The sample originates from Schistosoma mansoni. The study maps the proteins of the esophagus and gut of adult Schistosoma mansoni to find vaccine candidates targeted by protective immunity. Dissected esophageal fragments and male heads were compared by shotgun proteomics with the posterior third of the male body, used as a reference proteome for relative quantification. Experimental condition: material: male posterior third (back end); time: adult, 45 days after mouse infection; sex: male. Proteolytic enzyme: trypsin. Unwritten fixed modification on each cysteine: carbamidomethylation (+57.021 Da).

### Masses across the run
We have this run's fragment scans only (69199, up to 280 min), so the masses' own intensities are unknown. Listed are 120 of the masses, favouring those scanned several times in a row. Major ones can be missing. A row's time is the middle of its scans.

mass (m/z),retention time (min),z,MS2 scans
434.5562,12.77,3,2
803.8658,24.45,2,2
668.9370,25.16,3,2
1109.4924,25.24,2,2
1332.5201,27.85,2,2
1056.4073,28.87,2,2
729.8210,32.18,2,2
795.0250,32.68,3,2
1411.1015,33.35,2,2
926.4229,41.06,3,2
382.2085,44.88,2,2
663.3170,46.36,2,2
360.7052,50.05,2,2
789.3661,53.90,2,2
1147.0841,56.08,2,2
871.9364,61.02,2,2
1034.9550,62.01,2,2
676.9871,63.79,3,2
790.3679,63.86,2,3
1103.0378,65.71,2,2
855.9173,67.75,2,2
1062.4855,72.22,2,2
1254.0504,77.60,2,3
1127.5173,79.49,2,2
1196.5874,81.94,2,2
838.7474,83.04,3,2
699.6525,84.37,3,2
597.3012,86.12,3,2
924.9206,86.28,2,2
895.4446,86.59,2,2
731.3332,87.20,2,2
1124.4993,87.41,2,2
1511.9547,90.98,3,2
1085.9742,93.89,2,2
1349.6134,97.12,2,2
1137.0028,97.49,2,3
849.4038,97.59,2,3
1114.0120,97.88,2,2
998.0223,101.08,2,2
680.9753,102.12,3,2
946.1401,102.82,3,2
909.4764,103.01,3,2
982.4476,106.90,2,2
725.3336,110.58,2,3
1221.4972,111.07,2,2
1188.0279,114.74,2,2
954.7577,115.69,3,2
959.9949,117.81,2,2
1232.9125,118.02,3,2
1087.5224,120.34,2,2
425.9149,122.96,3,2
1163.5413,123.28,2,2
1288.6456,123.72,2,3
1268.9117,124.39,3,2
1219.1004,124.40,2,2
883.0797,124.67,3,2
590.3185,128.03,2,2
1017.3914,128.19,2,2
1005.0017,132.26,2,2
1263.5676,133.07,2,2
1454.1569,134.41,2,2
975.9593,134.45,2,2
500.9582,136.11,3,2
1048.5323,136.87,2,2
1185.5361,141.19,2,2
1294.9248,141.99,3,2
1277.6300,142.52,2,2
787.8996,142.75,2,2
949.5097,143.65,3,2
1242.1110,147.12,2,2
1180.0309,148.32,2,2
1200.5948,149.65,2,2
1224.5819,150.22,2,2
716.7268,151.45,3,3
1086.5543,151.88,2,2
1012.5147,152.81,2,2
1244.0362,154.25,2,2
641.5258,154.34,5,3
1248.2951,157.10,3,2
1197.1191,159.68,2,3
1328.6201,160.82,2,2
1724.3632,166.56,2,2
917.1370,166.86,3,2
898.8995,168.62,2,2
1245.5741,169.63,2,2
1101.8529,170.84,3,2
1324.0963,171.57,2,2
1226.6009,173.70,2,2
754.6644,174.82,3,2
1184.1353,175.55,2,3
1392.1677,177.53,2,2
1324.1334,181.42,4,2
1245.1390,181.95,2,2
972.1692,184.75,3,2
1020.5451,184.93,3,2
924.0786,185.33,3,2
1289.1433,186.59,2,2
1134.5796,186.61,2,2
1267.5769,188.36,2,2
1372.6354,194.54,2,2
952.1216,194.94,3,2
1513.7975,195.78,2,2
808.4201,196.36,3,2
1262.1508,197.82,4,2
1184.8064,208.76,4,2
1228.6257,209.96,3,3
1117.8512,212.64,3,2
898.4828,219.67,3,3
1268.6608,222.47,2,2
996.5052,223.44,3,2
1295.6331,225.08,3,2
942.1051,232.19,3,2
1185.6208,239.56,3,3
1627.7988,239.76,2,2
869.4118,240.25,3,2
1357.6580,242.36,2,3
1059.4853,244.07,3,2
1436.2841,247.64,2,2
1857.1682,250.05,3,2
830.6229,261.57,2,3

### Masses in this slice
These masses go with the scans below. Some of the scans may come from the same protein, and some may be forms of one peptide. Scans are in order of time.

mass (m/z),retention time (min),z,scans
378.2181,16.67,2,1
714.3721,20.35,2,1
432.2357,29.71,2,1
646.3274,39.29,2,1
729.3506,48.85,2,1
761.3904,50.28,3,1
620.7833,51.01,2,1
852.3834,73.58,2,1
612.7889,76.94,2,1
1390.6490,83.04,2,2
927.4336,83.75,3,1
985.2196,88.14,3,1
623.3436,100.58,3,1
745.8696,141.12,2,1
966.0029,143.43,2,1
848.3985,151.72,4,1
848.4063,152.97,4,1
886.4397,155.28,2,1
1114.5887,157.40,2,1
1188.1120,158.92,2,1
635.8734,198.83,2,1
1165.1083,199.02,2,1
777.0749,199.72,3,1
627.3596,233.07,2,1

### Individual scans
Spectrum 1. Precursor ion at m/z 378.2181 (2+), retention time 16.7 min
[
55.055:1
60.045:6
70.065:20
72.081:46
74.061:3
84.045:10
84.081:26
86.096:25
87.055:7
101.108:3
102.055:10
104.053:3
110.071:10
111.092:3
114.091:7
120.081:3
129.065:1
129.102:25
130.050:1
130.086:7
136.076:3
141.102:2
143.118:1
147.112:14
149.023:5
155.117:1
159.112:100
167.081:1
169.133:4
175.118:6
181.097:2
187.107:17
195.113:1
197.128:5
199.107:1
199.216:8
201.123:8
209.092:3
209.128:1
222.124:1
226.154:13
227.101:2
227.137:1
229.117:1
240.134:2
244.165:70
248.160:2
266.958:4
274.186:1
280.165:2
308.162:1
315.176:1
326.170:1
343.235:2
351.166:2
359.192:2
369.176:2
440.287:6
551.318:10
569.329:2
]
Best match: SVEPVPK
ID confidence: 98%
Fragment assignments: 60.045 a1 | 70.065 imm. P | 72.081 imm. V | 84.045 imm. E-H2O | 84.081 imm. K-NH3 | 101.108 imm. K | 102.055 imm. E | 129.102 y1-H2O | 130.086 y1-NH3 | 147.112 y1 | 159.112 a2 | 169.133 internal PV-CO | 187.107 b2 | 197.128 internal PV | 199.107 internal EP-CO | 201.123 internal VE-CO | 209.092 internal EP-H2O | 226.154 y2-H2O | 227.101 internal EP | 227.137 y2-NH3 | 229.117 internal VE | 244.165 y2 | 308.162 internal VEP-H2O | 326.170 internal VEP | 343.235 y3 | 440.287 y4 | 551.318 y5-H2O | 569.329 y5

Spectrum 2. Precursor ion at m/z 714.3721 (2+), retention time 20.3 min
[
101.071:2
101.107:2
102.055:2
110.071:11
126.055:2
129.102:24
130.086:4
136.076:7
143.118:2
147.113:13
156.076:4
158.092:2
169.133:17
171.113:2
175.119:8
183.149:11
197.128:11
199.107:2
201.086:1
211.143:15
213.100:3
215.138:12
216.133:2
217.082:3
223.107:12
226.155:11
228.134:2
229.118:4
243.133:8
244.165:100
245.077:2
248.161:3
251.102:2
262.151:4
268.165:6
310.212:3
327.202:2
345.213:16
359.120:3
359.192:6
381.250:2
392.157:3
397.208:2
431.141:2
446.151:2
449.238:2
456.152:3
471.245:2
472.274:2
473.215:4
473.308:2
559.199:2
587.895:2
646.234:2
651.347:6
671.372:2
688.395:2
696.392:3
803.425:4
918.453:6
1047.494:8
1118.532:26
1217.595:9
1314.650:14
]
Best match: LPVAEDDQSKPTK
ID confidence: 99%
Fragment assignments: 101.071 imm. Q | 101.107 imm. K | 102.055 imm. E | 129.102 y1-H2O | 130.086 y1-NH3 | 147.113 y1 | 183.149 a2 | 211.143 b2 | 248.161 y2 | 268.165 internal PVA | 310.212 b3 | 327.202 y3-H2O | 345.213 y3 | 359.120 internal DDQ | 381.250 b4 | 397.208 internal PVAE | 431.141 internal AEDD | 446.151 internal DDQS | 473.308 y4 | 671.372 y6-NH3 | 688.395 y6 | 803.425 y7 | 918.453 y8 | 1047.494 y9 | 1118.532 y10 | 1217.595 y11 | 1314.650 y12

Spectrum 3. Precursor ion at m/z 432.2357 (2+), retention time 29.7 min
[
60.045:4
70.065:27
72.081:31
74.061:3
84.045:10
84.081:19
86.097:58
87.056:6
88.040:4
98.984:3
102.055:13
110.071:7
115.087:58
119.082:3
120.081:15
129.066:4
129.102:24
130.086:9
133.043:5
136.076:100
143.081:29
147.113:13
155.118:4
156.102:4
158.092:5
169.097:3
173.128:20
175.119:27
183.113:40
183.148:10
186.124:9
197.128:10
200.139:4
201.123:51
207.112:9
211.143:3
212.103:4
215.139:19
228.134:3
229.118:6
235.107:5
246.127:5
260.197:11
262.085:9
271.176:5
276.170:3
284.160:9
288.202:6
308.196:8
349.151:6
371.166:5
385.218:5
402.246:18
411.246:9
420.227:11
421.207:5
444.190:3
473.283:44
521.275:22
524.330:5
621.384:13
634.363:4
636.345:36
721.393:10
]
Best match: AASLTCLK
ID confidence: 99%
Fragment assignments: 60.045 imm. S | 74.061 imm. T | 84.081 imm. K-NH3 | 86.097 imm. L/I | 115.087 a2 | 129.102 y1-H2O | 130.086 y1-NH3 | 133.043 imm. C(cam) | 143.081 b2 | 147.113 y1 | 212.103 b3-H2O | 260.197 y2 | 420.227 y3 | 521.275 y4 | 634.363 y5 | 721.393 y6

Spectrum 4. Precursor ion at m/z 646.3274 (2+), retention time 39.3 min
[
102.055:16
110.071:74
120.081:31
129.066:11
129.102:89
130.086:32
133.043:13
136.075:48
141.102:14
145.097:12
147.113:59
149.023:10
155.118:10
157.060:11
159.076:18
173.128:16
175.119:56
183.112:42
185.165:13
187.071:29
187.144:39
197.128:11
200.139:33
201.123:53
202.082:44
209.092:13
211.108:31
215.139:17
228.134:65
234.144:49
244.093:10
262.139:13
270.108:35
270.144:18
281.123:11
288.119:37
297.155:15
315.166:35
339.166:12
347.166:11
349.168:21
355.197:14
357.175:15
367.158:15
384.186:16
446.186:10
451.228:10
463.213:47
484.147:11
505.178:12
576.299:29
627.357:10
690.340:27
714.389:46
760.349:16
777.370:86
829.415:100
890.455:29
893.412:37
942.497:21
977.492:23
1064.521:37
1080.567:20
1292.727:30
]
Best match: INSSLSNLNDSK
ID confidence: 99%
Fragment assignments: 129.102 y1-H2O | 130.086 y1-NH3 | 147.113 y1 | 200.139 a2 | 211.108 b2-NH3 | 228.134 b2 | 234.144 y2 | 297.155 b3-H2O | 315.166 b3 | 349.168 y3 | 384.186 b4-H2O | 446.186 y4-NH3 | 463.213 y4 | 576.299 y5 | 690.340 y6 | 760.349 y7-NH3 | 777.370 y7 | 890.455 y8 | 977.492 y9 | 1064.521 y10

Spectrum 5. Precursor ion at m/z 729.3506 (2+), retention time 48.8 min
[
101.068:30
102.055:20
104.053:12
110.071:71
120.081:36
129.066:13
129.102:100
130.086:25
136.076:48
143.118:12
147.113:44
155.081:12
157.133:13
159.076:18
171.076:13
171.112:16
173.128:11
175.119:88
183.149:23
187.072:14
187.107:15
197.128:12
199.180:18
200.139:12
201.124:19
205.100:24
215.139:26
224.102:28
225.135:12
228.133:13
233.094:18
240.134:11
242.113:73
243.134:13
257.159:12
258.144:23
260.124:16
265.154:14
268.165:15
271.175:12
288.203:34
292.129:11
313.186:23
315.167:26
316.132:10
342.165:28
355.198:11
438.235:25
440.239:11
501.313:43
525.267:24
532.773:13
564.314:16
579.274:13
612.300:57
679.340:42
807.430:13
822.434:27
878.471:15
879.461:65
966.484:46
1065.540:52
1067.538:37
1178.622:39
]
Best match: ASTMTSGPISSYQK
ID confidence: 99%
Fragment assignments: 104.053 imm. M | 129.102 y1-H2O | 130.086 y1-NH3 | 136.076 imm. Y | 147.113 y1 | 159.076 b2 | 242.113 b3-H2O | 257.159 y2-H2O | 258.144 y2-NH3 | 260.124 b3 | 268.165 internal GPI | 355.198 internal SGPI | 438.235 y3 | 525.267 y4 | 612.300 y5 | 822.434 y7 | 879.461 y8 | 966.484 y9 | 1067.538 y10

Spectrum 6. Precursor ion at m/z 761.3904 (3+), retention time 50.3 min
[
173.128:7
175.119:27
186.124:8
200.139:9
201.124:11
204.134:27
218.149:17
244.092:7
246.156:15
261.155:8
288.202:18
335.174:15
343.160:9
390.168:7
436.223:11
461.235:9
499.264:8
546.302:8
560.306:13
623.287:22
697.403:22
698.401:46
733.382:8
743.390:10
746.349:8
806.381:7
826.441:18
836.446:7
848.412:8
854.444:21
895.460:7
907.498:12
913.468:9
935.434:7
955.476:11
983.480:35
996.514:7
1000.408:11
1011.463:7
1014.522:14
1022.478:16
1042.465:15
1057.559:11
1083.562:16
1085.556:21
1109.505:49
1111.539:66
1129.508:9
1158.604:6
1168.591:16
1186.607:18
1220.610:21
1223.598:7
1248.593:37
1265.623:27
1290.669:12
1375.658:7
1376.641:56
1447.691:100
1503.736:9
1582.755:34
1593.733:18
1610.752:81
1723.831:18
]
Best match: unidentified

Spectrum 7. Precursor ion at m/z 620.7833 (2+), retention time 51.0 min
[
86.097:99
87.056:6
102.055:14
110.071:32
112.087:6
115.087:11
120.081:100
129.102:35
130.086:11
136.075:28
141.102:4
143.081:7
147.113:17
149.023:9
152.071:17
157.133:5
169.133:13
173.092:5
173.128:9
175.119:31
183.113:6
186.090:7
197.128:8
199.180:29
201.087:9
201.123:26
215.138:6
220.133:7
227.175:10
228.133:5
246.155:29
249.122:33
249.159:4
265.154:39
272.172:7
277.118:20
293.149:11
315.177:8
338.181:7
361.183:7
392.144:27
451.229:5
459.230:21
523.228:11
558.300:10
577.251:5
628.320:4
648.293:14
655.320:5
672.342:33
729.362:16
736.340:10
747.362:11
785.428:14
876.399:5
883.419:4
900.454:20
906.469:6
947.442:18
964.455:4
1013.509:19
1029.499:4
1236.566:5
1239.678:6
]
Best match: FEDINVSNM[Oxidation]R
ID confidence: 99%
Fragment assignments: 86.097 imm. L/I | 87.056 imm. N | 102.055 imm. E | 112.087 imm. R-NH3 | 120.081 imm. F | 175.119 y1 | 249.122 a2 | 277.118 b2 | 392.144 b3 | 459.230 y4-CH4SO | 523.228 y4 | 558.300 y5-CH4SO | 672.342 y6-CH4SO | 736.340 y6 | 785.428 y7-CH4SO | 900.454 y8-CH4SO | 964.455 y8 | 1029.499 y9-CH4SO

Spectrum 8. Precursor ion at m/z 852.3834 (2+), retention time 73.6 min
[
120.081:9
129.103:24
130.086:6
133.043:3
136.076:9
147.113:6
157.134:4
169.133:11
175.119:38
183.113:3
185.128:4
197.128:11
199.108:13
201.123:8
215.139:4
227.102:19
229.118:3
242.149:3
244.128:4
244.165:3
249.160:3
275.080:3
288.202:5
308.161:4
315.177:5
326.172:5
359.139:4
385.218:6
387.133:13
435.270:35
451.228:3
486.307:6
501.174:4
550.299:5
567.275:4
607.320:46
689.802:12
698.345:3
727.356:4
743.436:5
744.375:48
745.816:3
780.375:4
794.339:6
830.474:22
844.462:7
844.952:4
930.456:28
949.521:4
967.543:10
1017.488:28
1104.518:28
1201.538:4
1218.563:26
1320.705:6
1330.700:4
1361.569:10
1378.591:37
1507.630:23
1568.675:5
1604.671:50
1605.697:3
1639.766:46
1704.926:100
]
Best match: VPECNSSWHGDFIR
ID confidence: 99%
Fragment assignments: 120.081 imm. F | 133.043 imm. C(cam) | 169.133 a2 | 175.119 y1 | 197.128 b2 | 199.108 internal PE-CO | 227.102 internal PE | 275.080 internal CN | 288.202 y2 | 308.161 b3-H2O | 326.172 b3 | 387.133 internal PEC | 435.270 y3 | 501.174 internal PECN | 550.299 y4 | 607.320 y5 | 689.802 y11++ | 727.356 y6-NH3 | 744.375 y6 | 745.816 y12-NH3++ | 794.339 y13-NH3++ | 930.456 y7 | 1017.488 y8 | 1104.518 y9 | 1201.538 y10-NH3 | 1218.563 y10 | 1361.569 y11-NH3 | 1378.591 y11 | 1507.630 y12

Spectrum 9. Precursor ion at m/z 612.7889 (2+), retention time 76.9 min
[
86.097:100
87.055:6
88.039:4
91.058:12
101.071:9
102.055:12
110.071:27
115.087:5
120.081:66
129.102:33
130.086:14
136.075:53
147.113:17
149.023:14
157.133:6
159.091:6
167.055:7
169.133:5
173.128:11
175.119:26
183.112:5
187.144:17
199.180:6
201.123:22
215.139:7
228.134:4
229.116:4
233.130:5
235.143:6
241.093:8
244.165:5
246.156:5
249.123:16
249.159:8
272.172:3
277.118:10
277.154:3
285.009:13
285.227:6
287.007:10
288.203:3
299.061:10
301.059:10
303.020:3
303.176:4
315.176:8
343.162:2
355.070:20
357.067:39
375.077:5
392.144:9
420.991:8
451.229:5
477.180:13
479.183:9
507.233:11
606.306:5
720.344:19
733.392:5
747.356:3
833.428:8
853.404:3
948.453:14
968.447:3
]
Compared with scan 7, the neutral mass is about 15.99 Da lighter. The peaks in common include that scan's b2, b3 and y1. Moved by the same mass: that scan's y4 to 507.233, y6 to 720.344, y8 to 948.453.
Best match: FEDINVSNMR
ID confidence: 99%
Fragment assignments: 86.097 imm. L/I | 87.055 imm. N | 88.039 imm. D | 102.055 imm. E | 120.081 imm. F | 175.119 y1 | 249.123 a2 | 277.118 b2 | 343.162 internal DIN | 392.144 b3 | 507.233 y4 | 606.306 y5 | 720.344 y6 | 833.428 y7 | 948.453 y8

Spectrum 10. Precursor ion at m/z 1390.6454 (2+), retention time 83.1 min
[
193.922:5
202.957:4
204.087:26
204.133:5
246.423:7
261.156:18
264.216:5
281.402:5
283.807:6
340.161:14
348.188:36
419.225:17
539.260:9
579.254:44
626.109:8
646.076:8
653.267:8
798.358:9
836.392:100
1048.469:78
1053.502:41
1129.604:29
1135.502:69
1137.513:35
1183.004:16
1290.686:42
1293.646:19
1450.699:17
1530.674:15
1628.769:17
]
Best match: TTHYGHTGYLNTVTVSPDGSLCASGGK
ID confidence: 90%
Fragment assignments: 204.133 y2 | 261.156 y3 | 340.161 b3 | 348.188 y4 | 419.225 y5 | 579.254 y6 | 798.358 b7 | 836.392 y9 | 1048.469 y11 | 1135.502 y12 | 1628.769 b15-NH3

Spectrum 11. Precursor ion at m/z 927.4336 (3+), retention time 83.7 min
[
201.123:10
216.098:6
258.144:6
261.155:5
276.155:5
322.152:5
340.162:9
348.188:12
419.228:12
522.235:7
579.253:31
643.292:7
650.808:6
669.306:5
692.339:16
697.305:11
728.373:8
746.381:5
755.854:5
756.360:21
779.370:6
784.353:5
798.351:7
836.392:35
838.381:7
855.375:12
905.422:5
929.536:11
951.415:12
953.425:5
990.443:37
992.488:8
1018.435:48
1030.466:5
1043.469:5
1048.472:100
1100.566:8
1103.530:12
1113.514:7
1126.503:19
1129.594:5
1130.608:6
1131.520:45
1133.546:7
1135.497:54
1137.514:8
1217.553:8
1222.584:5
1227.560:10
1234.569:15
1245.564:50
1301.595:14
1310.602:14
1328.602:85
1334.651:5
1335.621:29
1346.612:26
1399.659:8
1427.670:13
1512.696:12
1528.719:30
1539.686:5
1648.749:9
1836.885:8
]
Same neutral mass as scan 10, in a different charge state. Shared peaks include that scan's b7, y3, y4, y5, y6, y9, y11 and y12.
Best match: TTHYGHTGYLNTVTVSPDGSLCASGGK
ID confidence: 99%
Fragment assignments: 201.123 internal TV | 216.098 internal NT | 258.144 internal GSL | 261.155 y3 | 322.152 b3-H2O | 340.162 b3 | 348.188 y4 | 419.228 y5 | 579.253 y6 | 669.306 a6 | 692.339 y7 | 697.305 b6 | 779.370 y8 | 798.351 b7 | 836.392 y9 | 855.375 b8 | 951.415 y10 | 990.443 a9 | 1018.435 b9 | 1030.466 y11-H2O | 1048.472 y11 | 1103.530 a10 | 1113.514 b10-H2O | 1131.520 b10 | 1135.497 y12 | 1217.553 y13-NH3 | 1227.560 b11-H2O | 1234.569 y13 | 1245.564 b11 | 1328.602 b12-H2O | 1335.621 y14 | 1346.612 b12 | 1427.670 b13-H2O | 1528.719 b14-H2O

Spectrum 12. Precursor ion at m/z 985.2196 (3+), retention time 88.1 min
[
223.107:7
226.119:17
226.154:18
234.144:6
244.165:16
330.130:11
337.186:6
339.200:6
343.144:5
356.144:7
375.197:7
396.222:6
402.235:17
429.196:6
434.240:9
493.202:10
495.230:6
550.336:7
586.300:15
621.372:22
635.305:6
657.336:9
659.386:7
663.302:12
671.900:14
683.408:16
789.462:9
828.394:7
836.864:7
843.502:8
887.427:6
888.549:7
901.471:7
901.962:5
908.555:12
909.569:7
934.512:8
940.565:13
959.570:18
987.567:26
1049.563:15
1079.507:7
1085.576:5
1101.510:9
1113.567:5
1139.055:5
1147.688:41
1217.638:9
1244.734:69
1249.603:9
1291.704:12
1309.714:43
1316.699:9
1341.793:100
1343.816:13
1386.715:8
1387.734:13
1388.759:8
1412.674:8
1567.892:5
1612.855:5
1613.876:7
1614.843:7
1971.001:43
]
Best match: AEEVPKPQVAPAVAPQPPPAAPKPIAPASK
ID confidence: 90%
Fragment assignments: 234.144 y2 | 330.130 b3 | 337.186 internal PPAA | 339.200 internal VAPA | 396.222 internal PQVA | 402.235 y4 | 429.196 b4 | 434.240 internal PPPAA | 550.336 internal PKPQV | 621.372 internal PKPQVA | 683.408 y7 | 908.555 y9 | 1049.563 b10 | 1147.688 y12 | 1217.638 b12 | 1244.734 y13 | 1316.699 b13 | 1341.793 y14 | 1387.734 b14 | 1612.855 b16

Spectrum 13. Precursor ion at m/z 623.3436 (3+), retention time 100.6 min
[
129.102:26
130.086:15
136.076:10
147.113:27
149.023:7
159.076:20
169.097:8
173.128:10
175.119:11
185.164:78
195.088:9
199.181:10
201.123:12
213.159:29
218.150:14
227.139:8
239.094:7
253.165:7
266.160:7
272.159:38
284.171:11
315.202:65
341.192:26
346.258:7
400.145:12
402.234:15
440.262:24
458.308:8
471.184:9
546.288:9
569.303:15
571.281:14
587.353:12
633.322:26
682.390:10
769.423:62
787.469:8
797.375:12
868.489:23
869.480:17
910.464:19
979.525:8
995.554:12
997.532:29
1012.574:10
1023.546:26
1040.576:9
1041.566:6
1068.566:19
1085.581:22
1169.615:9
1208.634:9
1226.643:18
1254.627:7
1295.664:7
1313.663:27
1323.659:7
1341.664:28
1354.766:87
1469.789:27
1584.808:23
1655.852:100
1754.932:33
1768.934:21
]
Best match: VLADDLRPELISGSSPAK
ID confidence: 99%
Fragment assignments: 129.102 y1-H2O | 130.086 y1-NH3 | 147.113 y1 | 169.097 internal PA | 185.164 a2 | 201.123 y2-NH3 | 213.159 b2 | 218.150 y2 | 315.202 y3 | 402.234 y4 | 546.288 y6 | 633.322 y7 | 1068.566 y11-NH3 | 1085.581 y11 | 1354.766 y13 | 1469.789 y14 | 1584.808 y15 | 1655.852 y16 | 1768.934 y17

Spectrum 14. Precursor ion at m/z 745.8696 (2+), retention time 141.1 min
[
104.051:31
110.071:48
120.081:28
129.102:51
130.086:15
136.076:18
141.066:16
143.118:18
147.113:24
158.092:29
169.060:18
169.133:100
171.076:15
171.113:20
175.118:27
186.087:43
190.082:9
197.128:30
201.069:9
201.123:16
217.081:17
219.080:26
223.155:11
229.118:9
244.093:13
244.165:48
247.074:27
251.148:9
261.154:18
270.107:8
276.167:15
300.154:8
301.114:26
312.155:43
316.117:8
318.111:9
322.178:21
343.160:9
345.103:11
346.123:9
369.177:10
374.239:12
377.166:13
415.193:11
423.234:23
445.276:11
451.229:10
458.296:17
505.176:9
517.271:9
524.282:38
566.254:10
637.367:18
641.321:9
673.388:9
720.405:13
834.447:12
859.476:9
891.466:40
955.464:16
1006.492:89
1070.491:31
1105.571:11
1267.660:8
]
Best match: DGQAM[Oxidation]LWDLALNK
ID confidence: 90%
Fragment assignments: 104.051 imm. M | 129.102 y1-H2O | 130.086 y1-NH3 | 147.113 y1 | 261.154 y2 | 301.114 b3 | 374.239 y3 | 445.276 y4 | 673.388 y6

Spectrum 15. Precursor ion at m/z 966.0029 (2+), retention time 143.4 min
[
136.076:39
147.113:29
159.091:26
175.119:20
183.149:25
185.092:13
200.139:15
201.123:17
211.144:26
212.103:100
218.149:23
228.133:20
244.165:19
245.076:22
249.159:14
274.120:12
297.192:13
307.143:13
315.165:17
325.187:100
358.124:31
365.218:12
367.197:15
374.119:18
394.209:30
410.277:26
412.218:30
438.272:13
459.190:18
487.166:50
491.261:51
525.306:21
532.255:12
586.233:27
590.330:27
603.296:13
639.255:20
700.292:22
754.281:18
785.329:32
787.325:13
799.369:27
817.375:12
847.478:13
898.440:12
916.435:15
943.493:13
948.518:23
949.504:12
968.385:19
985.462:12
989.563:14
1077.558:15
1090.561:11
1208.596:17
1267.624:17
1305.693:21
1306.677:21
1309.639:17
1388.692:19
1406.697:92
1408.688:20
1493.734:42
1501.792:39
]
Best match: LPNLSPTMETGTVVSWAK
ID confidence: 99%
Fragment assignments: 147.113 y1 | 159.091 imm. W | 183.149 a2 | 200.139 y2-H2O | 201.123 y2-NH3 | 211.144 b2 | 218.149 y2 | 297.192 a3 | 315.165 internal NLS | 325.187 b3 | 410.277 a4 | 412.218 internal PNLS | 438.272 b4 | 459.190 internal PTME | 491.261 y4 | 525.306 b5 | 590.330 y5 | 948.518 y9 | 1077.558 y10 | 1208.596 y11 | 1309.639 y12 | 1388.692 y13-H2O | 1406.697 y13 | 1493.734 y14

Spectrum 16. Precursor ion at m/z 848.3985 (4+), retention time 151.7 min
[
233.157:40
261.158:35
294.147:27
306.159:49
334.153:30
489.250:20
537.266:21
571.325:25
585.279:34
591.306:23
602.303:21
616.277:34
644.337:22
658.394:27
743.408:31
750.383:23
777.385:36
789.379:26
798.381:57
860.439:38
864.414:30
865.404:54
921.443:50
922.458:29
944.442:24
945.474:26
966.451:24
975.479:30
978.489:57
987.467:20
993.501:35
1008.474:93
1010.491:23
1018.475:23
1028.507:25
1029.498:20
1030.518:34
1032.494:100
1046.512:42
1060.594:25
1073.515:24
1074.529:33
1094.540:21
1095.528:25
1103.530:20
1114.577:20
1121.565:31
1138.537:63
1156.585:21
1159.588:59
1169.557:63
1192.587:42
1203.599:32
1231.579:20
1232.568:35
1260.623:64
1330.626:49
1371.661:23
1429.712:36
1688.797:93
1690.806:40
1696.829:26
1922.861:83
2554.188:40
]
Best match: SLHGHNHFVSDVVM[Oxidation]SSDGLYALSGSWDSTLR
ID confidence: 90%
Fragment assignments: 591.306 y5 | 616.277 b11++ | 777.385 y6 | 864.414 y7 | 921.443 y8 | 1008.474 y9 | 1018.475 b19++ | 1029.498 b9 | 1103.530 y10-H2O | 1121.565 y10 | 1192.587 y11 | 1231.579 b11 | 1330.626 b12 | 1429.712 b13 | 1922.861 b18

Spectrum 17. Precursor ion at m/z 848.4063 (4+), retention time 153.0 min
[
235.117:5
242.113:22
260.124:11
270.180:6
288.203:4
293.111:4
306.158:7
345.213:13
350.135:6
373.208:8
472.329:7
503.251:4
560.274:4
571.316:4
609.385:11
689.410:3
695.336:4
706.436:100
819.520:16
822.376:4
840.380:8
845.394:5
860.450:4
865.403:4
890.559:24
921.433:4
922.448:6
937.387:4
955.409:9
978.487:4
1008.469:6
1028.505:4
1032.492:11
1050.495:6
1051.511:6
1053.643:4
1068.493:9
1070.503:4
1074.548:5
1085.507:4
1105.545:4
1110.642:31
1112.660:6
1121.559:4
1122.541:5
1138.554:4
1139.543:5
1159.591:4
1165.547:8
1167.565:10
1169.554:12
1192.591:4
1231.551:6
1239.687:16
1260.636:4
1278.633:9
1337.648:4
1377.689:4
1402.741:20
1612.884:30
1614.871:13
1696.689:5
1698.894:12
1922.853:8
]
Same precursor as scan 16. Shared peaks include that scan's b18, y8, y9, y10 and y11.
Best match: SLHGHNHFVSDVVM[Oxidation]SSDGLYALSGSWDSTLR
ID confidence: 60%
Also possible: something unlisted (confidence 40%)
Fragment assignments: 288.203 y2 | 921.433 y8 | 1008.469 y9 | 1121.559 y10 | 1192.591 y11 | 1231.551 b11 | 1337.648 y12-H2O | 1922.853 b18

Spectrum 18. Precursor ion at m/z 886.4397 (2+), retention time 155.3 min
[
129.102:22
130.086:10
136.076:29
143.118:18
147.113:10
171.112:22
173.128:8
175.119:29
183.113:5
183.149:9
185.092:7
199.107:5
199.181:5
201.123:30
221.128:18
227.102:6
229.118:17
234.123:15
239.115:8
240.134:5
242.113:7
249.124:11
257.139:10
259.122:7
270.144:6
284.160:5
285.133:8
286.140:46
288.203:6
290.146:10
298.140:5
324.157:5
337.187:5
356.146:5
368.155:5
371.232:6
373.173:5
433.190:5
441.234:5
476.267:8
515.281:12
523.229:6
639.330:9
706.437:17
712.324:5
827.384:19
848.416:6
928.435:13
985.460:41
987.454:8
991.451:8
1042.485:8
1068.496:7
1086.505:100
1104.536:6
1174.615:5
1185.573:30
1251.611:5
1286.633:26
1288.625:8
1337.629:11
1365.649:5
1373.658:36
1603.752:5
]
Best match: GLDLSTVTGTGMYGMIR
ID confidence: 99%
Fragment assignments: 136.076 imm. Y | 143.118 a2 | 171.112 b2 | 173.128 internal LS-CO | 175.119 y1 | 183.113 internal LS-H2O | 201.123 internal LS | 229.118 internal LD | 286.140 b3 | 288.203 y2 | 476.267 y4 | 639.330 y5 | 827.384 y7 | 928.435 y8 | 985.460 y9 | 1068.496 y10-H2O | 1086.505 y10 | 1185.573 y11 | 1286.633 y12 | 1373.658 y13

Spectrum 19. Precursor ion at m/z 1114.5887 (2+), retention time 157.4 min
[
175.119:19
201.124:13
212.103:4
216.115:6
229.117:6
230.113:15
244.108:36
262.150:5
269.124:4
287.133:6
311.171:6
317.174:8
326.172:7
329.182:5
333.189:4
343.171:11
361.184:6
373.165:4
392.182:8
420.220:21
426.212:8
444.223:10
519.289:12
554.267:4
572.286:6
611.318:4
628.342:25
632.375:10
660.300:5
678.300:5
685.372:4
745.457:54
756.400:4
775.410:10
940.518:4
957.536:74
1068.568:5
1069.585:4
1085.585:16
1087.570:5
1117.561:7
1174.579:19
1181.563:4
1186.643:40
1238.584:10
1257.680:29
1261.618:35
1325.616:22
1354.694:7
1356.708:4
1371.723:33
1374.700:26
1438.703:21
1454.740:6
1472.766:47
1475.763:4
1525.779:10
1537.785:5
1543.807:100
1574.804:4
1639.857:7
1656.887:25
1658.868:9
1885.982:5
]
Best match: GWVTQIATNATQPDLLVSASR
ID confidence: 99%
Fragment assignments: 175.119 y1 | 201.124 internal VT | 212.103 internal TQ-H2O | 216.115 a2 | 229.117 internal DL | 230.113 internal TQ | 244.108 b2 | 262.150 y2 | 269.124 internal ATN-H2O | 287.133 internal ATN | 311.171 internal VTQ-H2O | 326.172 internal PDL | 329.182 internal VTQ | 333.189 y3 | 343.171 b3 | 420.220 y4 | 426.212 b4-H2O | 444.223 b4 | 519.289 y5 | 554.267 b5-H2O | 572.286 b5 | 632.375 y6 | 685.372 b6 | 745.457 y7 | 756.400 b7 | 940.518 y9-NH3 | 957.536 y9 | 1068.568 y10-NH3 | 1085.585 y10 | 1186.643 y11 | 1257.680 y12 | 1354.694 y13-NH3 | 1371.723 y13 | 1454.740 y14-H2O | 1472.766 y14 | 1525.779 y15-H2O | 1543.807 y15 | 1639.857 y16-NH3 | 1656.887 y16 | 1885.982 y18

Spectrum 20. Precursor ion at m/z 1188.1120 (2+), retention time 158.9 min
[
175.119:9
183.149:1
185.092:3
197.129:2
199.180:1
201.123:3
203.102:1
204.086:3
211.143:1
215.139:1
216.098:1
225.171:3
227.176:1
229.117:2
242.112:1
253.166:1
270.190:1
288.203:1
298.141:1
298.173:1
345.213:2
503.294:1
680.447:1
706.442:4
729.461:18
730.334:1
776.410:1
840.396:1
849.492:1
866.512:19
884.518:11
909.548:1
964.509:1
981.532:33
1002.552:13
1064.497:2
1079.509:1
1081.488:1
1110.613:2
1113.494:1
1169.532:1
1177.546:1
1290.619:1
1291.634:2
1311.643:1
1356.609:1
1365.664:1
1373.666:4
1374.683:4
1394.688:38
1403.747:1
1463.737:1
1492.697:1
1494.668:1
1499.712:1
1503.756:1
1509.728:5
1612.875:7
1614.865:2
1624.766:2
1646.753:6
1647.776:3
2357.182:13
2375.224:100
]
Best match: none found

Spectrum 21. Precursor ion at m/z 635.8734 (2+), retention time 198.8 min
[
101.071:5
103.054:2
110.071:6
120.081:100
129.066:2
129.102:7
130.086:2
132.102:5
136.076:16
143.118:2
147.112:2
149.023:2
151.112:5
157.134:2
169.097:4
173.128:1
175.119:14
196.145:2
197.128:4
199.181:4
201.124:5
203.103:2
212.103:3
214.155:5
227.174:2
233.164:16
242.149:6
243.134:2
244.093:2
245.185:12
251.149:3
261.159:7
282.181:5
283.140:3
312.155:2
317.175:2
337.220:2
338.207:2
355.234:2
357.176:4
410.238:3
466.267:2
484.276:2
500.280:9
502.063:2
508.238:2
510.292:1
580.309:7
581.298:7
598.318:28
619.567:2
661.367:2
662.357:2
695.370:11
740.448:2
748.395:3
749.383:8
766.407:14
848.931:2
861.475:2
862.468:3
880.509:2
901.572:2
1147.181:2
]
Best match: QILENPALFLI
ID confidence: 99%
Fragment assignments: 101.071 a1 | 120.081 imm. F | 132.102 y1 | 169.097 internal PA | 212.103 internal NP | 214.155 a2 | 227.174 y2-H2O | 233.164 internal LF-CO | 242.149 b2 | 243.134 internal LE | 244.093 internal EN | 245.185 y2 | 261.159 internal LF | 282.181 internal PAL | 283.140 internal NPA | 337.220 b3-H2O | 338.207 b3-NH3 | 355.234 b3 | 357.176 internal LEN | 466.267 b4-H2O | 484.276 b4 | 580.309 b5-H2O | 598.318 b5 | 695.370 b6 | 748.395 b7-H2O | 749.383 b7-NH3 | 766.407 b7 | 861.475 b8-H2O | 862.468 b8-NH3

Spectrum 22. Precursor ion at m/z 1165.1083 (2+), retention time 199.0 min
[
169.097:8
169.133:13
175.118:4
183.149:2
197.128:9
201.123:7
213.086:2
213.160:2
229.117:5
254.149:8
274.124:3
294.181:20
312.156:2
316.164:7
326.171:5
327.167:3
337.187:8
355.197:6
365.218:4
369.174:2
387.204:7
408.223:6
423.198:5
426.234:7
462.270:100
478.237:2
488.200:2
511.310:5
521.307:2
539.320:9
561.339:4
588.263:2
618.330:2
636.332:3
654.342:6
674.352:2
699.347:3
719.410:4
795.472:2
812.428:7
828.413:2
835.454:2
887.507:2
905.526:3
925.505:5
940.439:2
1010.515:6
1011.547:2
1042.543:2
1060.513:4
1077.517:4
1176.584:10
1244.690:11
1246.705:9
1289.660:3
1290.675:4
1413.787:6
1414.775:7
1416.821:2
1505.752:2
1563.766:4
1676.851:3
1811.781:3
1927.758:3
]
Best match: DIPVGTALCIIVQDDSAVPAFK
ID confidence: 99%
Fragment assignments: 169.097 internal PA | 169.133 internal PV-CO | 197.128 internal PV | 201.123 a2 | 213.160 internal IV | 229.117 b2 | 254.149 internal PVG | 274.124 internal LC | 294.181 y2 | 316.164 internal PAF | 326.171 b3 | 355.197 internal PVGT | 365.218 y3 | 387.204 internal LCI | 426.234 internal PVGTA | 462.270 y4 | 539.320 internal PVGTAL | 561.339 y5 | 636.332 b7-H2O | 654.342 b7 | 719.410 y7 | 1042.543 y20-NH3++ | 1077.517 y10 | 1176.584 y11 | 1289.660 y12

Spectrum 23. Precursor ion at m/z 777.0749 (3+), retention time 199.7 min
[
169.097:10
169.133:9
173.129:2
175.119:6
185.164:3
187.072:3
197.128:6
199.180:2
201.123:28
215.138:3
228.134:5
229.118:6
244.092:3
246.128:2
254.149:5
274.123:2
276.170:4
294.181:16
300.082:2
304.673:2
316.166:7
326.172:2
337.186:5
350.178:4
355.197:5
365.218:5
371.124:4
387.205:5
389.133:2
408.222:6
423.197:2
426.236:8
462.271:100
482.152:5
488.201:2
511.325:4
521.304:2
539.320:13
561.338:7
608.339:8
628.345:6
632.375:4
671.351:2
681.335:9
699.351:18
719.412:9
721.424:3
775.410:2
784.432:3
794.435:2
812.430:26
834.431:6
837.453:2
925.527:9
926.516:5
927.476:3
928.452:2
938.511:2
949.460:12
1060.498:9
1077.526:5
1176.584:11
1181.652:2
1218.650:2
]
Same neutral mass as scan 22, in a different charge state. Shared peaks include scan 22's b3, y2, y3, y4, y5, y7, y10 and y11.
Best match: DIPVGTALCIIVQDDSAVPAFK
ID confidence: 99%
Fragment assignments: 169.097 internal PA | 169.133 internal PV-CO | 197.128 internal PV | 201.123 a2 | 228.134 internal VQ | 229.118 b2 | 244.092 internal QD | 246.128 internal LC-CO | 254.149 internal PVG | 274.123 internal LC | 276.170 y2-H2O | 294.181 y2 | 316.166 internal PAF | 326.172 b3 | 355.197 internal PVGT | 365.218 y3 | 387.205 internal LCI | 389.133 internal DDSA | 426.236 internal PVGTA | 462.271 y4 | 539.320 internal PVGTAL | 561.338 y5 | 632.375 y6 | 719.412 y7 | 834.431 y8 | 949.460 y9 | 1060.498 y10-NH3 | 1077.526 y10 | 1176.584 y11

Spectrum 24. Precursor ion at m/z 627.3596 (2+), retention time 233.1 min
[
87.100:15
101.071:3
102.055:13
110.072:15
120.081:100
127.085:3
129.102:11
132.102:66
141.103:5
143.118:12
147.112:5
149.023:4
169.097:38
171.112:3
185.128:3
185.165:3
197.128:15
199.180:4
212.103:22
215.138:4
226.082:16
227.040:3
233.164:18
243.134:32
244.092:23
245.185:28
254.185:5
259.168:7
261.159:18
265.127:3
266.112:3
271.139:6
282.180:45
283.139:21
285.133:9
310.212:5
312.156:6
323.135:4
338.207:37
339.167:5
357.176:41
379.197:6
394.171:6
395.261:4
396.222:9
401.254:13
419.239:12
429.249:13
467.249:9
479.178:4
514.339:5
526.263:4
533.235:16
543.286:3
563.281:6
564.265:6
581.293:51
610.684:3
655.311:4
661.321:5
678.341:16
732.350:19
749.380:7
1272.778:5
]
Compared with scan 21, the neutral mass is about 17.03 Da lighter. Recurring here: that scan's y1 and y2. Shifted by that mass: that scan's b3 to 338.207, b4 to 467.249, b5 to 581.293, b6 to 678.341, b7 to 749.380.
Best match: [Gln->pyro-Glu]-QILENPALFLI
ID confidence: 99%
Fragment assignments: 101.071 imm. Q | 102.055 imm. E | 120.081 imm. F | 132.102 y1 | 141.103 internal PA-CO | 169.097 internal PA | 185.128 internal AL | 197.128 a2 | 212.103 internal NP | 215.138 internal LE-CO | 226.082 internal EN-H2O | 233.164 internal LF-CO | 243.134 internal LE | 244.092 internal EN | 245.185 y2 | 261.159 internal LF | 282.180 internal PAL | 283.139 internal NPA | 310.212 a3 | 338.207 b3 | 339.167 internal LEN-H2O | 357.176 internal LEN | 396.222 internal NPAL | 429.249 internal PALF | 467.249 b4 | 563.281 b5-H2O | 564.265 b5-NH3 | 581.293 b5 | 661.321 b6-NH3 | 678.341 b6 | 732.350 b7-NH3 | 749.380 b7

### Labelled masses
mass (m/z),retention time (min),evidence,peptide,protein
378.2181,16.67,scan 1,SVEPVPK,Acetyltransferase component of pyruvate dehydrogenase complex (A0A5K4EZ50)
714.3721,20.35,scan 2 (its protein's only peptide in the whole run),LPVAEDDQSKPTK,GDT1 family protein (G4VJD3) (rests on one peptide)
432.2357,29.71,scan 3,AASLTCLK,Acetyltransferase component of pyruvate dehydrogenase complex (A0A5K4EZ50)
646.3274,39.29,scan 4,INSSLSNLNDSK,Acetyltransferase component of pyruvate dehydrogenase complex (A0A5K4EZ50)
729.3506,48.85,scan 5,ASTMTSGPISSYQK,Acetyltransferase component of pyruvate dehydrogenase complex (A0A5K4EZ50)
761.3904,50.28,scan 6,unknown,-
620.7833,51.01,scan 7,FEDINVSNM[Oxidation]R,Acetyltransferase component of pyruvate dehydrogenase complex (A0A5K4EZ50)
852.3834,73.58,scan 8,VPECNSSWHGDFIR,Acetyltransferase component of pyruvate dehydrogenase complex (A0A5K4EZ50)
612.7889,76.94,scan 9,FEDINVSNMR,Acetyltransferase component of pyruvate dehydrogenase complex (A0A5K4EZ50)
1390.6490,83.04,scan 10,TTHYGHTGYLNTVTVSPDGSLCASGGK,Small ribosomal subunit protein RACK1 (Q8T6T3)
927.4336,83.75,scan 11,TTHYGHTGYLNTVTVSPDGSLCASGGK,Small ribosomal subunit protein RACK1 (Q8T6T3)
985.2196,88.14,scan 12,AEEVPKPQVAPAVAPQPPPAAPKPIAPASK,Acetyltransferase component of pyruvate dehydrogenase complex (A0A5K4EZ50)
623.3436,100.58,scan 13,VLADDLRPELISGSSPAK,Small ribosomal subunit protein RACK1 (Q8T6T3)
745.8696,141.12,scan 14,DGQAM[Oxidation]LWDLALNK,Small ribosomal subunit protein RACK1 (Q8T6T3)
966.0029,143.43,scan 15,LPNLSPTMETGTVVSWAK,Acetyltransferase component of pyruvate dehydrogenase complex (A0A5K4EZ50)
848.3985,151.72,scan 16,SLHGHNHFVSDVVM[Oxidation]SSDGLYALSGSWDSTLR,Small ribosomal subunit protein RACK1 (Q8T6T3)
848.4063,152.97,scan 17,SLHGHNHFVSDVVM[Oxidation]SSDGLYALSGSWDSTLR (uncertain),"Small ribosomal subunit protein RACK1 (Q8T6T3), if the peptide is right"
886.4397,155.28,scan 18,GLDLSTVTGTGMYGMIR,Acetyltransferase component of pyruvate dehydrogenase complex (A0A5K4EZ50)
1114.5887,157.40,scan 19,GWVTQIATNATQPDLLVSASR,Small ribosomal subunit protein RACK1 (Q8T6T3)
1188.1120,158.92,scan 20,unknown,-
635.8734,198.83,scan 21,QILENPALFLI,Acetyltransferase component of pyruvate dehydrogenase complex (A0A5K4EZ50)
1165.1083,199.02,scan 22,DIPVGTALCIIVQDDSAVPAFK,Acetyltransferase component of pyruvate dehydrogenase complex (A0A5K4EZ50)
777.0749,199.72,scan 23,DIPVGTALCIIVQDDSAVPAFK,Acetyltransferase component of pyruvate dehydrogenase complex (A0A5K4EZ50)
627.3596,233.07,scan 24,[Gln->pyro-Glu]-QILENPALFLI,Acetyltransferase component of pyruvate dehydrogenase complex (A0A5K4EZ50)

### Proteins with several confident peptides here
- Scans 1, 3, 4, 5, 7, 8, 9, 12, 15, 18, 21, 22, 23 and 24: 11 peptides of Acetyltransferase component of pyruvate dehydrogenase complex (A0A5K4EZ50). These scans cover residues 70-87, 130-151, 166-195, 217-233, 246-269, 304-322, 332-353 and 487-497 of its 497 residues.
- Scans 10, 11, 13, 14, 16 and 19: 5 peptides of Small ribosomal subunit protein RACK1 (Q8T6T3). These scans cover residues 16-36, 58-88, 186-225 and 265-282 of its 315 residues. Scan 17 may belong here too.